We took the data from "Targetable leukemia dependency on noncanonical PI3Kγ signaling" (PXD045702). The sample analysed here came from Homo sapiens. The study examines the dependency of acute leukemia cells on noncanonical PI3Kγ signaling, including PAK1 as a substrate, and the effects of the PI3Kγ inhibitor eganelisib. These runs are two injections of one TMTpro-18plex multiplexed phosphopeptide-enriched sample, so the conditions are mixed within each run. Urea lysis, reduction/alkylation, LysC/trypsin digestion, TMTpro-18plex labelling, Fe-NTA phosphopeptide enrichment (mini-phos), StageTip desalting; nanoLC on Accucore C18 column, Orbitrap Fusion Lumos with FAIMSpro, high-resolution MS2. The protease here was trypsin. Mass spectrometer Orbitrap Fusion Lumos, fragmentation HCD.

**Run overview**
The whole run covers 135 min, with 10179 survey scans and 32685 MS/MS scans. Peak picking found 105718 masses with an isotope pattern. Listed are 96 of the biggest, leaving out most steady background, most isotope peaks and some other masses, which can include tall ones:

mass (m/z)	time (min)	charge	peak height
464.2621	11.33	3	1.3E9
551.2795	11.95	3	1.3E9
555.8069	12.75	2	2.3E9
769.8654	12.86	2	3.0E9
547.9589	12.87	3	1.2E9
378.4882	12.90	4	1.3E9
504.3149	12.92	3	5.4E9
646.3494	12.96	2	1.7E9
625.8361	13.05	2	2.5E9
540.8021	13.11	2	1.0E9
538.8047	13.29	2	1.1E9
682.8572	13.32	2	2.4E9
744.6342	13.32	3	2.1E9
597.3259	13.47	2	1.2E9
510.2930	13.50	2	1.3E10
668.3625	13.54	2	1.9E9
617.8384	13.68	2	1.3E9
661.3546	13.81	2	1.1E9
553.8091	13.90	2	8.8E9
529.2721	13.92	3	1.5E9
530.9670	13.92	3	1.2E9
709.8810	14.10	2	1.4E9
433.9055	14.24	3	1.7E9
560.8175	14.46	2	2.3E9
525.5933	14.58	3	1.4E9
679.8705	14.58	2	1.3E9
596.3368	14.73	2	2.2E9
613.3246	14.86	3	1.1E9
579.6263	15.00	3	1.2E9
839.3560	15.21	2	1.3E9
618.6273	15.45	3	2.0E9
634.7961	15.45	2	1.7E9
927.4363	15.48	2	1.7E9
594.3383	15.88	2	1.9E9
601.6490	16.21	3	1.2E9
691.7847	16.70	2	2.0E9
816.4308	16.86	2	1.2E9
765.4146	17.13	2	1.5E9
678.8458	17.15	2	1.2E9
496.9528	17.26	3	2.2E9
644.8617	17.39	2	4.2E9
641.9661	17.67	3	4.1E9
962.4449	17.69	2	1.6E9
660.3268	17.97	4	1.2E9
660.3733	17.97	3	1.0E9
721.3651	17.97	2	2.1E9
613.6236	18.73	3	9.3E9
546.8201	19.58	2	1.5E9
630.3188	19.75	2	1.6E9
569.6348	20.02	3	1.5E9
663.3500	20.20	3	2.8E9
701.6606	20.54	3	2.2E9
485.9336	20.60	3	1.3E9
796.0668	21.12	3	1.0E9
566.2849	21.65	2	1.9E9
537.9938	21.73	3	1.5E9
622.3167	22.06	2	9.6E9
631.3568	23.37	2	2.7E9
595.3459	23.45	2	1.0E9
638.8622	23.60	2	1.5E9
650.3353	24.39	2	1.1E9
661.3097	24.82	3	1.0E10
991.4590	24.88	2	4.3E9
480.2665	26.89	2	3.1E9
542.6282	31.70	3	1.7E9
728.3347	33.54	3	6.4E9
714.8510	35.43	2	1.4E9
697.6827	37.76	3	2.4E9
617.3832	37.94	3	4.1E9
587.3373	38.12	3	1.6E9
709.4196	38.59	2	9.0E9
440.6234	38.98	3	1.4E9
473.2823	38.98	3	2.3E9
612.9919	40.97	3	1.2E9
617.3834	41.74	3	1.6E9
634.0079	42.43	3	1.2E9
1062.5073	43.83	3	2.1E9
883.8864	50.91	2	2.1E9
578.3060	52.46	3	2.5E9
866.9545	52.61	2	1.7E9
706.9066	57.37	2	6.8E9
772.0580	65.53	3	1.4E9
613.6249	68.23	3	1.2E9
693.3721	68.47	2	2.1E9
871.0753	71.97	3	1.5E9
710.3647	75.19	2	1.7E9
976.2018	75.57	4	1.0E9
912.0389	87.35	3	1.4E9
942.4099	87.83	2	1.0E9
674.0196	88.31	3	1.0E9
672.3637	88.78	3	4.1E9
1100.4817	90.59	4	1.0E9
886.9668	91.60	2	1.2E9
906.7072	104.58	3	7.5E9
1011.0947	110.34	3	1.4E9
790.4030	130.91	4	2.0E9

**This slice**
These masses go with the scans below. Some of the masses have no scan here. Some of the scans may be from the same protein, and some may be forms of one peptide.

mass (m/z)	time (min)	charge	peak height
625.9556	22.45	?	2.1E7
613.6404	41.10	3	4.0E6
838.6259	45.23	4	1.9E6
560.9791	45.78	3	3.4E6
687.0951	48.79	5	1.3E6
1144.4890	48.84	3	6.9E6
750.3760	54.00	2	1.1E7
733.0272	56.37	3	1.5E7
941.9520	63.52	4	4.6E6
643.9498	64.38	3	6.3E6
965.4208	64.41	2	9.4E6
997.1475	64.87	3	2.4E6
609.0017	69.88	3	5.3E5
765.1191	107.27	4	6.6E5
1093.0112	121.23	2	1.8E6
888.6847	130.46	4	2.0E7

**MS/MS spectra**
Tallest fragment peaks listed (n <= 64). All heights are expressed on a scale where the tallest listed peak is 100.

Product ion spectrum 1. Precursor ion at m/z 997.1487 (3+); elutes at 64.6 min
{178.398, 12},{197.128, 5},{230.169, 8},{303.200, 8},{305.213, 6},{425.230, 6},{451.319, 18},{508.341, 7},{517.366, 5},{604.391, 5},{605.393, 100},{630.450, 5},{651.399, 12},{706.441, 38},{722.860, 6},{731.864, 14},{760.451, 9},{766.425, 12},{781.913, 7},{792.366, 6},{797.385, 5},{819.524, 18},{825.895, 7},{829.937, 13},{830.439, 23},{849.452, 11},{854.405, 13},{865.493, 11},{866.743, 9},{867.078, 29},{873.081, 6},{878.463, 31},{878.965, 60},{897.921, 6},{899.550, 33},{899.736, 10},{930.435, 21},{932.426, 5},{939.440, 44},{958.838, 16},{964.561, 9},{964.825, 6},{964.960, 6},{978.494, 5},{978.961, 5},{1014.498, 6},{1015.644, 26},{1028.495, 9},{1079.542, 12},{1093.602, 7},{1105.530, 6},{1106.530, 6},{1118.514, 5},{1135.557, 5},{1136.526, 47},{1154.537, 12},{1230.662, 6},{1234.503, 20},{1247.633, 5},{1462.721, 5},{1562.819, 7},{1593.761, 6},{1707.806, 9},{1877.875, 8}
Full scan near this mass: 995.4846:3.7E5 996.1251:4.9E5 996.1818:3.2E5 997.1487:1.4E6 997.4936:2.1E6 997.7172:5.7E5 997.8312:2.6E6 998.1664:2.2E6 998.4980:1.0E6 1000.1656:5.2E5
What each peak is: 451.319 y1 +K[+304.2071], 651.399 y3 +AE, 766.425 y4 +D, 865.493 y5 +V, 964.561 y6 +V, 1093.602 y7 +E, 1230.662 y8 +H, 829.937 y12++, 878.463 y13++ +P, 1234.503 b11, 1136.526 b11-H3PO4, 305.213 whole tag, 830.439 y12++ 13C, 878.965 y13++ 13C
Putative IDs:
1. [+304.2071]-GGS[+79.9663]TGGGGGFDPPPAYHEVVDAEK[+304.2071], weak, 50%
2. [+304.2071]-GGST[+79.9663]GGGGGFDPPPAYHEVVDAEK[+304.2071], weak, 40%
These differ only in where the modification sits.

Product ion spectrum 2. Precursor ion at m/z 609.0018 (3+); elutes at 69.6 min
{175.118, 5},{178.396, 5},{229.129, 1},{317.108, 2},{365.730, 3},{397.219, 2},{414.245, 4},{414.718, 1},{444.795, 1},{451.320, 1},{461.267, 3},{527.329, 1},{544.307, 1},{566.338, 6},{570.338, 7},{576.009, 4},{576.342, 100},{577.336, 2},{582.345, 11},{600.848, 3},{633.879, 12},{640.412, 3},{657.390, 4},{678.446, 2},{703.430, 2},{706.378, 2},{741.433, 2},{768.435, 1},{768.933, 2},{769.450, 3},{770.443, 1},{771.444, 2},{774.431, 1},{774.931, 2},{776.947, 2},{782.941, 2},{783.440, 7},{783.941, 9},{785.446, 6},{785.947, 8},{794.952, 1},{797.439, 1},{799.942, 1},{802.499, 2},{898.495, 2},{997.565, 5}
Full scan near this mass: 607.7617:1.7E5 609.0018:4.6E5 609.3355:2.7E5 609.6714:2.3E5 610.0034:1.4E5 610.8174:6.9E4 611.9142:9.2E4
What each peak is: 175.118 y1 +R, 414.245 y4 +PAA, 527.329 y5 +I, 640.412 y6 +I, 769.450 y7 +E, 898.495 y8 +E, 997.565 y9 +V, 577.336 y10++ +R, 633.879 y11++ +I, 414.718 b4++, 706.378 b9++, 229.129 y2-NH3, 397.219 y4-NH3, 461.267 b2-H3PO4, 365.730 b4-H3PO4++, 544.307 b7-H3PO4++, 600.848 b8-H3PO4++, 657.390 b9-H3PO4++, 741.433 b11-H3PO4++, 776.947 b12-H3PO4++, 576.342 precursor-H3PO4+++
Putative IDs:
1. [+304.2071]-SS[+79.9663]IRVEEIIPAAR, moderate, 70%
2. [+304.2071]-S[+79.9663]SIRVEEIIPAAR, very weak, 30%
These differ only in where the modification sits.

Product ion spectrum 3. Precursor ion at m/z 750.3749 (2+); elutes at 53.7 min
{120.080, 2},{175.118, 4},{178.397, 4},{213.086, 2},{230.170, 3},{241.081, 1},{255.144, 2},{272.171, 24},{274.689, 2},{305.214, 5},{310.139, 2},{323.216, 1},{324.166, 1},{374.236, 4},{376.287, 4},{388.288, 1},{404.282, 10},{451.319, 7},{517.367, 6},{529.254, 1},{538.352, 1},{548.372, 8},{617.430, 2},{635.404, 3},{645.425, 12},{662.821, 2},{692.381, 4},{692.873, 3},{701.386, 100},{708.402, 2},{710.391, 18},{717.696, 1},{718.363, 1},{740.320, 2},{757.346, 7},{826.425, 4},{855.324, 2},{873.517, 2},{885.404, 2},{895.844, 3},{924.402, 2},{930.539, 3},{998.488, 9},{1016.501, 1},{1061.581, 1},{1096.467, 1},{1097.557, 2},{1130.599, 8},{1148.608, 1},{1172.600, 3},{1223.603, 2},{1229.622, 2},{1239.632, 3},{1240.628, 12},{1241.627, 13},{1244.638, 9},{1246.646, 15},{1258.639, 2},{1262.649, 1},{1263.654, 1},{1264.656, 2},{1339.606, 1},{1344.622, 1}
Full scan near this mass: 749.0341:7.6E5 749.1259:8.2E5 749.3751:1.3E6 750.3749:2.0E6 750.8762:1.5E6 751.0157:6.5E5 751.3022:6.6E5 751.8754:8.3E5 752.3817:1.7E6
What each peak is: 175.118 y1 +R, 272.171 y2 +P, 855.324 y7, 1096.467 y9 +IQ, 404.282 b1 +[+304.2071]-V, 517.367 b2 +I, 645.425 b3 +Q, 873.517 b5 +PM, 930.539 b6 +G, 1061.581 b7 +M, 255.144 y2-NH3, 529.254 y5-H3PO4, 757.346 y7-H3PO4, 885.404 y8-H3PO4, 998.488 y9-H3PO4, 1130.599 b8-H3PO4, 376.287 a1, 617.430 a3, 701.386 precursor-H3PO4++, 305.214 whole tag
Putative IDs:
1. [+304.2071]-VIQPMGMS[+79.9663]PR, very strong, 99%

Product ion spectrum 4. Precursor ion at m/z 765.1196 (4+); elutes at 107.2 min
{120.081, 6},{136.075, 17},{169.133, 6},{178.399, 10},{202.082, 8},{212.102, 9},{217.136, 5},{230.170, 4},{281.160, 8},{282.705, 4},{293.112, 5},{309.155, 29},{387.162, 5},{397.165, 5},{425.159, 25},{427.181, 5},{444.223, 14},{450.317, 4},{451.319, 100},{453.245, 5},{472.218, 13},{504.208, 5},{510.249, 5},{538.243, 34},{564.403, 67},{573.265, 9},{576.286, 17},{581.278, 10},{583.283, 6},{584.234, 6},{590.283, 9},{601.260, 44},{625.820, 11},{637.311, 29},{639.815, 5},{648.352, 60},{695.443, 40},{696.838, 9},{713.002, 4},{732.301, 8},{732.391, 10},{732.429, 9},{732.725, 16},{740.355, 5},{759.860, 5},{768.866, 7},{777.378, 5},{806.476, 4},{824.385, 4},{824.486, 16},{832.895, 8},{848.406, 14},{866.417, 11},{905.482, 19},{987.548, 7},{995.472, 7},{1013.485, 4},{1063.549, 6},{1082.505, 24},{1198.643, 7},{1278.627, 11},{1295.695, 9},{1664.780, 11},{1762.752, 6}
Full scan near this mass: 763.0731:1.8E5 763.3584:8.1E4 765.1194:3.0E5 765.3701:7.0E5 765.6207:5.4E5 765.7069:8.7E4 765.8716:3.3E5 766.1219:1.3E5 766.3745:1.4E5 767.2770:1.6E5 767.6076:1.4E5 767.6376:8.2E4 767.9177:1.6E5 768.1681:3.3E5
What each peak is: 451.319 y1 +K[+304.2071], 564.403 y2 +L, 282.705 y2++, 695.443 y3 +M, 824.486 y4 +E, 987.548 y5 +Y, 1198.643 y7 +PN, 1295.695 y8 +P, 648.352 y8++, 425.159 b3 +[+42.0106]-MNH, 538.243 b4 +I, 637.311 b5 +V, 866.417 b7 +QT, 1013.485 b8 +F, 1762.752 b15, 806.476 y4-H2O, 848.406 b7-H2O, 995.472 b8-H2O, 1082.505 b9-H3PO4, 590.283 b10-H3PO4++, 1278.627 b11-H3PO4, 639.815 b11-H3PO4++, 696.838 b12-H3PO4++, 740.355 b13-H3PO4++, 768.866 b14-H3PO4++, 1664.780 b15-H3PO4, 832.895 b15-H3PO4++, 397.165 a3, 510.249 a4, 202.082 int(NS), 212.102 int(PN), 293.112 int(YE), 309.155 int(PPN), 387.162 int(NSGQ), 472.218 int(PPNY), 504.208 int(PNYE), 583.283 int(PVNSGQ), 601.260 int(PPNYE), 732.301 int(PPNYEM), 120.081 immonium F, 136.075 immonium Y
Putative IDs:
1. [+42.0106]-MNHIVQTFS[+79.9663]PVNSGQPPNYEMLK[+304.2071], very strong, 99%

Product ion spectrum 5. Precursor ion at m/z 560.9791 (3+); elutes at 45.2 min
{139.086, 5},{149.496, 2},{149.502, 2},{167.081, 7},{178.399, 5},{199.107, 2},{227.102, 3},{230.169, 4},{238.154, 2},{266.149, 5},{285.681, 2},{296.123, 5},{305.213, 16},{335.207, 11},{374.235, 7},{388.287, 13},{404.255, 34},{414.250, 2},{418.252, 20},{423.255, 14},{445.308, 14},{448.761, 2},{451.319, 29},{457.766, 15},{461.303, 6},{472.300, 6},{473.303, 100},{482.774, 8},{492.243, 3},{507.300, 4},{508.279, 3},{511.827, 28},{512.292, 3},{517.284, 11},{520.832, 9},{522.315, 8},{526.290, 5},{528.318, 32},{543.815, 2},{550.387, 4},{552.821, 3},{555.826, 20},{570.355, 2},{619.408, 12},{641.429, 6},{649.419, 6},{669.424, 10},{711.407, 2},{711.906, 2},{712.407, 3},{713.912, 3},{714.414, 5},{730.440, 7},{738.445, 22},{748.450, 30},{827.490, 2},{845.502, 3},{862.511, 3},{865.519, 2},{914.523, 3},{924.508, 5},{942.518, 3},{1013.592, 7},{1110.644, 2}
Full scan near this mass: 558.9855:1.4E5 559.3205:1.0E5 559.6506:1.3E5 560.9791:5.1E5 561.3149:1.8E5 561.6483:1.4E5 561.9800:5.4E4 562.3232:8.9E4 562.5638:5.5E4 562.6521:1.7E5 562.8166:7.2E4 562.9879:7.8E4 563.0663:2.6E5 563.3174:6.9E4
What each peak is: 451.319 y1 +K[+304.2071], 827.490 y4 +TFQ, 414.250 y4++, 914.523 y5 +S, 457.766 y5++, 1013.592 y6 +V, 507.300 y6++, 1110.644 y7 +P, 555.826 y7++, 448.761 y5-H2O++, 473.303 b2-H3PO4, 570.355 b3-H3PO4, 669.424 b4-H3PO4, 528.318 precursor-H3PO4+++, 305.213 whole tag
Putative IDs:
1. [+304.2071]-VS[+79.9663]PVSTFQK[+304.2071], strong, 95%

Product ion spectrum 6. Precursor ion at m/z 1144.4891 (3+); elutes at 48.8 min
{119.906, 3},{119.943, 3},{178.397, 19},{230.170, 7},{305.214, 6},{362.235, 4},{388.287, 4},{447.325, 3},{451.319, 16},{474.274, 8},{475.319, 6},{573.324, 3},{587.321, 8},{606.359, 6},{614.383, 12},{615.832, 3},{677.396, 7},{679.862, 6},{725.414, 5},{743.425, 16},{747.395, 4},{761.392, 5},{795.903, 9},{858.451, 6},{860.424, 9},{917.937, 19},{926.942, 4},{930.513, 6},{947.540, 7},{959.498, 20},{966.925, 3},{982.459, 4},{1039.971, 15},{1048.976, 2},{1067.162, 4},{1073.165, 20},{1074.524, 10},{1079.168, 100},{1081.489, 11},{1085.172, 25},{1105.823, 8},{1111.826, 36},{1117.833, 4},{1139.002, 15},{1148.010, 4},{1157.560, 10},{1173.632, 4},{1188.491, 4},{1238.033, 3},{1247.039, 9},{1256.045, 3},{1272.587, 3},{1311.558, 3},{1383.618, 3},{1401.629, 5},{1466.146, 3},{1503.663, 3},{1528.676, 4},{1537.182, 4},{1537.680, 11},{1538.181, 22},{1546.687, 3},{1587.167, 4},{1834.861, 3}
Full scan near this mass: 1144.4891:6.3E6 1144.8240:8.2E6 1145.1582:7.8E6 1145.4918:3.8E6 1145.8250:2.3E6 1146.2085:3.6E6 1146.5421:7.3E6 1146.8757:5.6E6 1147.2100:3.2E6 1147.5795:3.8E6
What each peak is: 451.319 y1 +K[+304.2071], 614.383 y2 +Y, 743.425 y3 +E, 858.451 y4 +D, 959.498 y5 +T, 1074.524 y6 +D, 362.235 b1 +[+304.2071]-G, 475.319 b2 +L, 606.359 b3 +M, 677.396 b4 +A, 947.540 b7 +GGR, 474.274 b7++, 1173.632 b9 +PE, 587.321 b9++, 615.832 b10++ +G, 679.862 b11++ +Q, 761.392 b12++ +Y, 966.925 b15++ +S[+79.9663]ED, 725.414 y3-H2O, 1157.560 y7-H3PO4, 1272.587 y8-H3PO4, 1401.629 y9-H3PO4, 930.513 b7-NH3, 795.903 b13-H3PO4++, 860.424 b14-H3PO4++, 1834.861 b15-H3PO4, 917.937 b15-H3PO4++, 982.459 b16-H3PO4++, 1039.971 b17-H3PO4++, 447.325 a2, 1111.826 precursor-H3PO4+++, 305.214 whole tag
Putative IDs:
1. [+304.2071]-GLMAGGRPEGQYS[+79.9663]EDEDT[+79.9663]DTDEYK[+304.2071], very strong, 98%

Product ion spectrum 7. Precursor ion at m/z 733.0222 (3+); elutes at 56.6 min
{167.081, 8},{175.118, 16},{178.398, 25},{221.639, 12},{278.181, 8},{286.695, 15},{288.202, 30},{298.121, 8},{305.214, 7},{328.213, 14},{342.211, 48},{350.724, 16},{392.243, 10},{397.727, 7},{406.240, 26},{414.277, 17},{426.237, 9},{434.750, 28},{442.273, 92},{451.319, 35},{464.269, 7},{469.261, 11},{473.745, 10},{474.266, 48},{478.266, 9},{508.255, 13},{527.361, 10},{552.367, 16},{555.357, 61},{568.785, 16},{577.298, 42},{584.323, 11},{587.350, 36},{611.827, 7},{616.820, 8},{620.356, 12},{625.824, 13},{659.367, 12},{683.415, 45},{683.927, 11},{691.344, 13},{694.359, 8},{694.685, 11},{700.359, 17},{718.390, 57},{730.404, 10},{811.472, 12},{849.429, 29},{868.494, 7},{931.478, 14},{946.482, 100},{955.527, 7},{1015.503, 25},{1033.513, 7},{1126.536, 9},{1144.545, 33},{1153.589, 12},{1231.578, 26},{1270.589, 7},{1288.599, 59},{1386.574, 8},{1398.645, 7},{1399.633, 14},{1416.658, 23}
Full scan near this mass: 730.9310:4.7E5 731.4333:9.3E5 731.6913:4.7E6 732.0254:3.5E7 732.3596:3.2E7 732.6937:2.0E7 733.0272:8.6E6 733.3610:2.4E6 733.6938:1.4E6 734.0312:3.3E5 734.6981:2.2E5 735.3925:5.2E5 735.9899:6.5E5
What each peak is: 175.118 y1 +R, 288.202 y2 +L, 474.266 y4 +GE, 587.350 y5 +I, 718.390 y6 +M, 849.429 y7 +M, 946.482 y8 +P, 473.745 y8++, 1386.574 y12, 442.273 b1 +[+304.2071]-H, 221.639 b1++, 555.357 b2 +L, 278.181 b2++, 683.415 b3 +Q, 342.211 b3++, 811.472 b4 +Q, 406.240 b4++, 868.494 b5 +G, 434.750 b5++, 955.527 b6 +S, 478.266 b6++, 1015.503 y9-H3PO4, 508.255 y9-H3PO4++, 1144.545 y10-H3PO4, 1231.578 y11-H3PO4, 1288.599 y12-H3PO4, 1416.658 y13-H3PO4, 397.727 b4-NH3++, 426.237 b5-NH3++, 469.261 b6-H2O++, 1153.589 b8-H3PO4, 577.298 b8-H3PO4++, 625.824 b9-H3PO4++, 691.344 b10-H3PO4++, 414.277 a1, 527.361 a2, 700.359 precursor-H3PO4+++, 305.214 whole tag
Putative IDs:
1. [+304.2071]-HLQQGSES[+79.9663]PMMIGELR, very strong, 99%

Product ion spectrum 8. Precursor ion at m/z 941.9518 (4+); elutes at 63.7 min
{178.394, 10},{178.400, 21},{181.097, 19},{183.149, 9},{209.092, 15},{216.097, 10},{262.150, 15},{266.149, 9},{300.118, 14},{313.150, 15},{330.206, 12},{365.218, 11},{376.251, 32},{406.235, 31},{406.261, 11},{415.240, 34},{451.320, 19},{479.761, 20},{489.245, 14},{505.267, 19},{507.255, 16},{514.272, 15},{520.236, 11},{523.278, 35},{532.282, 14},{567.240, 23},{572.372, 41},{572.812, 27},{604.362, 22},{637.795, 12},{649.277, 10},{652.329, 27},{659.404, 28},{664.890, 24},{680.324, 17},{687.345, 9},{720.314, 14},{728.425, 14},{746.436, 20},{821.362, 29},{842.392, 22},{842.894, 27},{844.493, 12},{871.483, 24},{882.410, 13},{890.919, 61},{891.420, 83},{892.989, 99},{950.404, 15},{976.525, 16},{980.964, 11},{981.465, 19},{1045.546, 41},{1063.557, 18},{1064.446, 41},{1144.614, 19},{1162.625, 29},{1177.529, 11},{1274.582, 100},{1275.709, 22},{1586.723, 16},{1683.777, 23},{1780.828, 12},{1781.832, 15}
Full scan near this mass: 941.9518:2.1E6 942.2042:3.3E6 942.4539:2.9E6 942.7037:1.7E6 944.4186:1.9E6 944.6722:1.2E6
What each peak is: 262.150 y2 +SR, 520.236 y4 +EE, 649.277 y5 +E, 720.314 y6 +A, 821.362 y7 +T, 950.404 y8 +E, 1064.446 y9 +N, 1177.529 y10 +L, 1274.582 y11 +P, 637.795 y11++, 1586.723 y14 +PSQ, 1683.777 y15 +P, 842.392 y15++, 1780.828 y16 +P, 890.919 y16++, 376.251 b1 +[+304.2071]-A, 572.372 b3 +PV, 659.404 b4 +S, 746.436 b5 +S, 976.525 b7 +TE, 1063.557 b8 +S, 1162.625 b9 +V, 1275.709 b10 +I, 882.410 y16-NH3++, 980.964 y18-H3PO4++, 728.425 b5-H2O, 1045.546 b8-H2O, 1144.614 b9-H2O, 216.097 int(QS), 313.150 int(NTP), 507.255 int(PPPSQ), 842.894 y15++ 13C, 891.420 y16++ 13C, 981.465 y18-H3PO4++ 13C, 1781.832 y16 13C
Putative IDs:
1. [+304.2071]-APVSSTESVIQSNTPT[+79.9663]PPPSQPLNETAEEESR as its M+1 isotope, weak, 60%
2. [+304.2071]-APVSSTESVIQSNT[+79.9663]PTPPPSQPLNETAEEESR as its M+1 isotope, very weak, 20%
3. [+304.2071]-APVSSTESVIQS[+79.9663]NTPTPPPSQPLNETAEEESR as its M+1 isotope, very weak, 10%
4. [+304.2071]-APVSSTESVIQSN[+0.9840]TPT[+79.9663]PPPSQPLNETAEEESR, very weak, 5%

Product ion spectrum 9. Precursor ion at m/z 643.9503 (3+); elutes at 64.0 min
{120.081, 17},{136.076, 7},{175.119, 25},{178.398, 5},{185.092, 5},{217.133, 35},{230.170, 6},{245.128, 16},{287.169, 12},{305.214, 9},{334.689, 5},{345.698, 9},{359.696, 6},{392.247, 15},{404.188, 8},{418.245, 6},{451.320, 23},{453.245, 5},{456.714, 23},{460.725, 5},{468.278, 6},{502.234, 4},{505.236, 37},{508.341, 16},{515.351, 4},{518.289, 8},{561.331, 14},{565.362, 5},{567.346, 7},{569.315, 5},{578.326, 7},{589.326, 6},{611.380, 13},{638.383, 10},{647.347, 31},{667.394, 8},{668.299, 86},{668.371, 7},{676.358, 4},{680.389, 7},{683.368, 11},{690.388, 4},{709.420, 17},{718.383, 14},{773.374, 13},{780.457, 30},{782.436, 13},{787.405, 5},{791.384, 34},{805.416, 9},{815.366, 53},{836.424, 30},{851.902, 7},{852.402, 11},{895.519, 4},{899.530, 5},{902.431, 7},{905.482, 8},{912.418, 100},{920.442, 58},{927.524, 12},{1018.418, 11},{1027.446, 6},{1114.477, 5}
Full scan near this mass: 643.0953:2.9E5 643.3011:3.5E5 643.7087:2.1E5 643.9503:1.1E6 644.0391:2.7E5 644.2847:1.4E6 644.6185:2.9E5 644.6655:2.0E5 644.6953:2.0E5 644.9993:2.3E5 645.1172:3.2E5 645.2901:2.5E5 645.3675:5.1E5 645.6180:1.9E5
What each peak is: 175.119 y1 +R, 404.188 y3 +ND, 505.236 y4 +T, 668.299 y5 +Y, 815.366 y6 +F, 912.418 y7 +P, 456.714 y7++, 1027.446 y8 +D, 1114.477 y9 +S, 392.247 b1 +[+304.2071]-S, 578.326 b2 +W, 1018.418 b6, 647.347 b3-H3PO4, 718.383 b4-H3PO4, 805.416 b5-H3PO4, 920.442 b6-H3PO4, 217.133 int(PF-CO), 245.128 int(PF), 120.081 immonium F, 136.076 immonium Y, 305.214 whole tag
Putative IDs:
1. [+304.2071]-SWS[+79.9663]ASDPFYTNDR, very strong, 98%

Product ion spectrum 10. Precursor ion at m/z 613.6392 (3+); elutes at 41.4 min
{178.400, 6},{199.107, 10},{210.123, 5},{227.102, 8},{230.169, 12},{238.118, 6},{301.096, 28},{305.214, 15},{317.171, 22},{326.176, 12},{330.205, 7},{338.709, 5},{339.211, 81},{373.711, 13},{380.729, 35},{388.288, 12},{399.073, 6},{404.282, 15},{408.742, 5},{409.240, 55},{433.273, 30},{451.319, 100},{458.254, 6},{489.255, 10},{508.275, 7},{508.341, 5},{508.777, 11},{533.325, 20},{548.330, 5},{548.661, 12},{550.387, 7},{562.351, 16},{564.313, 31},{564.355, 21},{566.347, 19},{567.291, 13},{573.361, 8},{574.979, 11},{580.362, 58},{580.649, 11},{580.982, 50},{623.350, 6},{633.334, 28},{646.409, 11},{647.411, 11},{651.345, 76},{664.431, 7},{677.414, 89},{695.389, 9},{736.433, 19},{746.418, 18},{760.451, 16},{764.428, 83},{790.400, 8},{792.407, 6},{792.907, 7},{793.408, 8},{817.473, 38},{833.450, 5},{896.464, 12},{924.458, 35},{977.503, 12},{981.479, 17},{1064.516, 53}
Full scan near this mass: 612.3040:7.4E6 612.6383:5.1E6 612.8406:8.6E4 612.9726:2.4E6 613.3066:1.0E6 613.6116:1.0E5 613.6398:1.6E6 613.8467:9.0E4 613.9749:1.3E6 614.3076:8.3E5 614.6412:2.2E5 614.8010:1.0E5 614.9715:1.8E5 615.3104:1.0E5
What each peak is: 451.319 y1 +K[+304.2071], 580.362 y2 +E, 677.414 y3 +P, 339.211 y3++, 433.273 b1 +[+304.2071]-Q, 564.313 b2 +M, 651.345 b3 +S, 764.428 b4 +L, 924.458 b5 +C[+57.0215], 981.479 b6 +G, 562.351 y2-H2O, 330.205 y3-H2O++, 760.451 y4-H3PO4, 380.729 y4-H3PO4++, 817.473 y5-H3PO4, 409.240 y5-H3PO4++, 977.503 y6-H3PO4, 489.255 y6-H3PO4++, 633.334 b3-H2O, 746.418 b4-H2O, 1064.516 b7-H3PO4, 623.350 a3, 736.433 a4, 896.464 a5, 580.982 precursor-H3PO4+++, 199.107 int(PE-CO), 227.102 int(PE), 399.073 int(C[+57.0215]GT[+79.9663]), 305.214 whole tag
Putative IDs:
1. [+304.2071]-QMSLC[+57.0215]GT[+79.9663]PEK[+304.2071], very strong, 99%

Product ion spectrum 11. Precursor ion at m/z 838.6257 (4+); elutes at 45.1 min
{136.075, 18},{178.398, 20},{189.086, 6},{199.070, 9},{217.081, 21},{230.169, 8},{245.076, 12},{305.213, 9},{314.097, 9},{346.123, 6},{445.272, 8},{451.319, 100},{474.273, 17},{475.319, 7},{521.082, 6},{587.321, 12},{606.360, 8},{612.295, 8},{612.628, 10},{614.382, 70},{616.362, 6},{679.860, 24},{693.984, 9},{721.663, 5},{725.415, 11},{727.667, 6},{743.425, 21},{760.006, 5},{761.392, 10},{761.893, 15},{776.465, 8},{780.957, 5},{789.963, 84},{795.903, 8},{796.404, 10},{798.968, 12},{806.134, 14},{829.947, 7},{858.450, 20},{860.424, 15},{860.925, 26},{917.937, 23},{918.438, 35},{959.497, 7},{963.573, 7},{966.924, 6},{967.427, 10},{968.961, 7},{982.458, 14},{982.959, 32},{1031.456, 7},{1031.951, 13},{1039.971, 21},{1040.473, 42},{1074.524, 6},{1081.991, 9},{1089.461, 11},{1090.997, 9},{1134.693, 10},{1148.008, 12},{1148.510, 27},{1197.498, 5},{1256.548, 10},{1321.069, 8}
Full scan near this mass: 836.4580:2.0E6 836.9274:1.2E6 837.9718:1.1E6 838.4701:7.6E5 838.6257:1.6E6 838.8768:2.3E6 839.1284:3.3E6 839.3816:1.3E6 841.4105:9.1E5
Relative to scan 6, this peptide measures about 79.97 Da lighter. Recurring here: scan 6's b12++, b15++, y1, y2, y3, y4, y5 and y6.
What each peak is: 451.319 y1 +K[+304.2071], 614.382 y2 +Y, 743.425 y3 +E, 858.450 y4 +D, 959.497 y5 +T, 1074.524 y6 +D, 475.319 b2 +[+304.2071]-GL, 606.360 b3 +M, 474.273 b7++, 587.321 b9++ +PE, 679.860 b11++ +GQ, 761.392 b12++ +Y, 966.924 b15++ +S[+79.9663]ED, 1031.456 b16++ +E, 725.415 y3-H2O, 795.903 b13-H3PO4++, 860.424 b14-H3PO4++, 917.937 b15-H3PO4++, 982.458 b16-H3PO4++, 1039.971 b17-H3PO4++, 1148.008 b19-H3PO4++, 189.086 int(DT-CO), 199.070 int(DT-H2O), 217.081 int(DT), 245.076 int(ED), 346.123 int(EDT), 136.075 immonium Y, 305.213 whole tag, 761.893 b12++ 13C, 796.404 b13-H3PO4++ 13C, 860.925 b14-H3PO4++ 13C, 918.438 b15-H3PO4++ 13C, 967.427 b15++ 13C, 982.959 b16-H3PO4++ 13C, 1031.951 b16++ 13C, 1040.473 b17-H3PO4++ 13C, 1148.510 b19-H3PO4++ 13C
Putative IDs:
1. [+304.2071]-GLMAGGRPEGQYS[+79.9663]EDEDTDTDEYK[+304.2071], very strong, 99%

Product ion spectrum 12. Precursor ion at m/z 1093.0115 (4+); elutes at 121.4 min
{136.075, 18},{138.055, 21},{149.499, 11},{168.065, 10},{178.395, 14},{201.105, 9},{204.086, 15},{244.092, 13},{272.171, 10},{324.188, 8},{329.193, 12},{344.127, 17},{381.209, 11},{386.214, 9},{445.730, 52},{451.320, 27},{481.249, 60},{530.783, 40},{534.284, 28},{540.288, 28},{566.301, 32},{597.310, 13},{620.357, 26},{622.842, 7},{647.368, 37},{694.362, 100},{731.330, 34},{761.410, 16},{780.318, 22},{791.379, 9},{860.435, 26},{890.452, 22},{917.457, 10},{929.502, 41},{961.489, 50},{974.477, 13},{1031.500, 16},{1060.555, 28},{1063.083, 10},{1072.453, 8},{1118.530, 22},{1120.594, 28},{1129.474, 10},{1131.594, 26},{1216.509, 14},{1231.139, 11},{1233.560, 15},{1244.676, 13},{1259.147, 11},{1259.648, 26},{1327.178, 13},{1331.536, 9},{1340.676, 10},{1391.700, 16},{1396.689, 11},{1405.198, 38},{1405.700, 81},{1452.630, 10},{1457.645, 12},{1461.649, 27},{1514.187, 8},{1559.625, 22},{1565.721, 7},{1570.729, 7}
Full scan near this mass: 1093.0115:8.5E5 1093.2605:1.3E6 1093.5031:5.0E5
What each peak is: 272.171 y2 +PR, 329.193 y3 +G, 386.214 y4 +G, 540.288 y6 +PG, 597.310 y7 +G, 694.362 y8 +P, 1072.453 y12, 1129.474 y13 +G, 1216.509 y14 +S, 1331.536 y15 +D, 1559.625 y17 +PM, 780.318 y17++, 534.284 b2 +[+304.2071]-ND, 647.368 b3 +I, 761.410 b4 +N, 890.452 b5 +E, 961.489 b6 +A, 1060.555 b7 +V, 1131.594 b8 +A, 1244.676 b9 +L, 929.502 b14++, 1063.083 b17++ +PGL, 1120.594 b18++ +D, 1259.147 b21++ +YGG, 1340.676 b22++ +Y, 1405.198 b23++ +E, 860.435 y10-H3PO4, 917.457 y11-H3PO4, 974.477 y12-H3PO4, 1031.500 y13-H3PO4, 1118.530 y14-H3PO4, 1233.560 y15-H3PO4, 1461.649 y17-H3PO4, 731.330 y17-H3PO4++, 1396.689 b23-NH3++, 244.092 int(NE), 344.127 int(PMD), 136.075 immonium Y, 1259.648 b21++ 13C, 1405.700 b23++ 13C
Putative IDs:
1. [+304.2071]-NDINEAVALLTNERPGLDYGGYEPMDSGGGPS[+79.9663]PGPGGGPR as its M+1 isotope, very strong, 99%

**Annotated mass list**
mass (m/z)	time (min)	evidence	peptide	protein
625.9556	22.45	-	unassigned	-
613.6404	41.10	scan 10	[+304.2071]-QMSLC[+57.0215]GT[+79.9663]PEK[+304.2071]	USP24
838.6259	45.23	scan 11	[+304.2071]-GLMAGGRPEGQYS[+79.9663]EDEDTDTDEYK[+304.2071]	RIC8A
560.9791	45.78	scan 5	[+304.2071]-VS[+79.9663]PVSTFQK[+304.2071]	USP24
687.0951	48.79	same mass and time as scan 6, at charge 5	[+304.2071]-GLMAGGRPEGQYS[+79.9663]EDEDT[+79.9663]DTDEYK[+304.2071]	RIC8A
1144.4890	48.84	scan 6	[+304.2071]-GLMAGGRPEGQYS[+79.9663]EDEDT[+79.9663]DTDEYK[+304.2071]	RIC8A
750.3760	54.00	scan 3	[+304.2071]-VIQPMGMS[+79.9663]PR	RIC8A
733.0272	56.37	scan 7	[+304.2071]-HLQQGSES[+79.9663]PMMIGELR	USP24
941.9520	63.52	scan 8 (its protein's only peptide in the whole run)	[+304.2071]-APVSSTESVIQSNTPT[+79.9663]PPPSQPLNETAEEESR as its M+1 isotope (modification uncertain)	EML4 (rests on one peptide)
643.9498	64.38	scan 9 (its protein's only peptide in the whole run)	[+304.2071]-SWS[+79.9663]ASDPFYTNDR	ATP11B (rests on one peptide)
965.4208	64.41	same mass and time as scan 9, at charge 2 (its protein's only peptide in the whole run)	[+304.2071]-SWS[+79.9663]ASDPFYTNDR	ATP11B (rests on one peptide)
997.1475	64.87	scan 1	[+304.2071]-GGS[+79.9663]TGGGGGFDPPPAYHEVVDAEK[+304.2071] (site uncertain)	USP24
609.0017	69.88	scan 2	[+304.2071]-SS[+79.9663]IRVEEIIPAAR (site uncertain)	USP24
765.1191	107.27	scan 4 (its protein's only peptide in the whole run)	[+42.0106]-MNHIVQTFS[+79.9663]PVNSGQPPNYEMLK[+304.2071]	IFITM2 (rests on one peptide)
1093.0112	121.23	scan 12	[+304.2071]-NDINEAVALLTNERPGLDYGGYEPMDSGGGPS[+79.9663]PGPGGGPR as its M+1 isotope	USP24
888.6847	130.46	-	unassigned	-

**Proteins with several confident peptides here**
- Scans 1, 2, 5, 7, 10 and 12: 6 peptides of Ubiquitin carboxyl-terminal hydrolase 24 (USP24, Q9UPU5). These scans cover residues 32-71, 86-109, 267-275, 1283-1292, 1304-1316 and 2597-2612 of its 2620 residues.
- Scans 3, 6 and 11: 2 peptides of Chaperone Ric-8A (RIC8A, Q9NPQ8). These scans cover residues 424-447 and 495-504 of its 531 residues.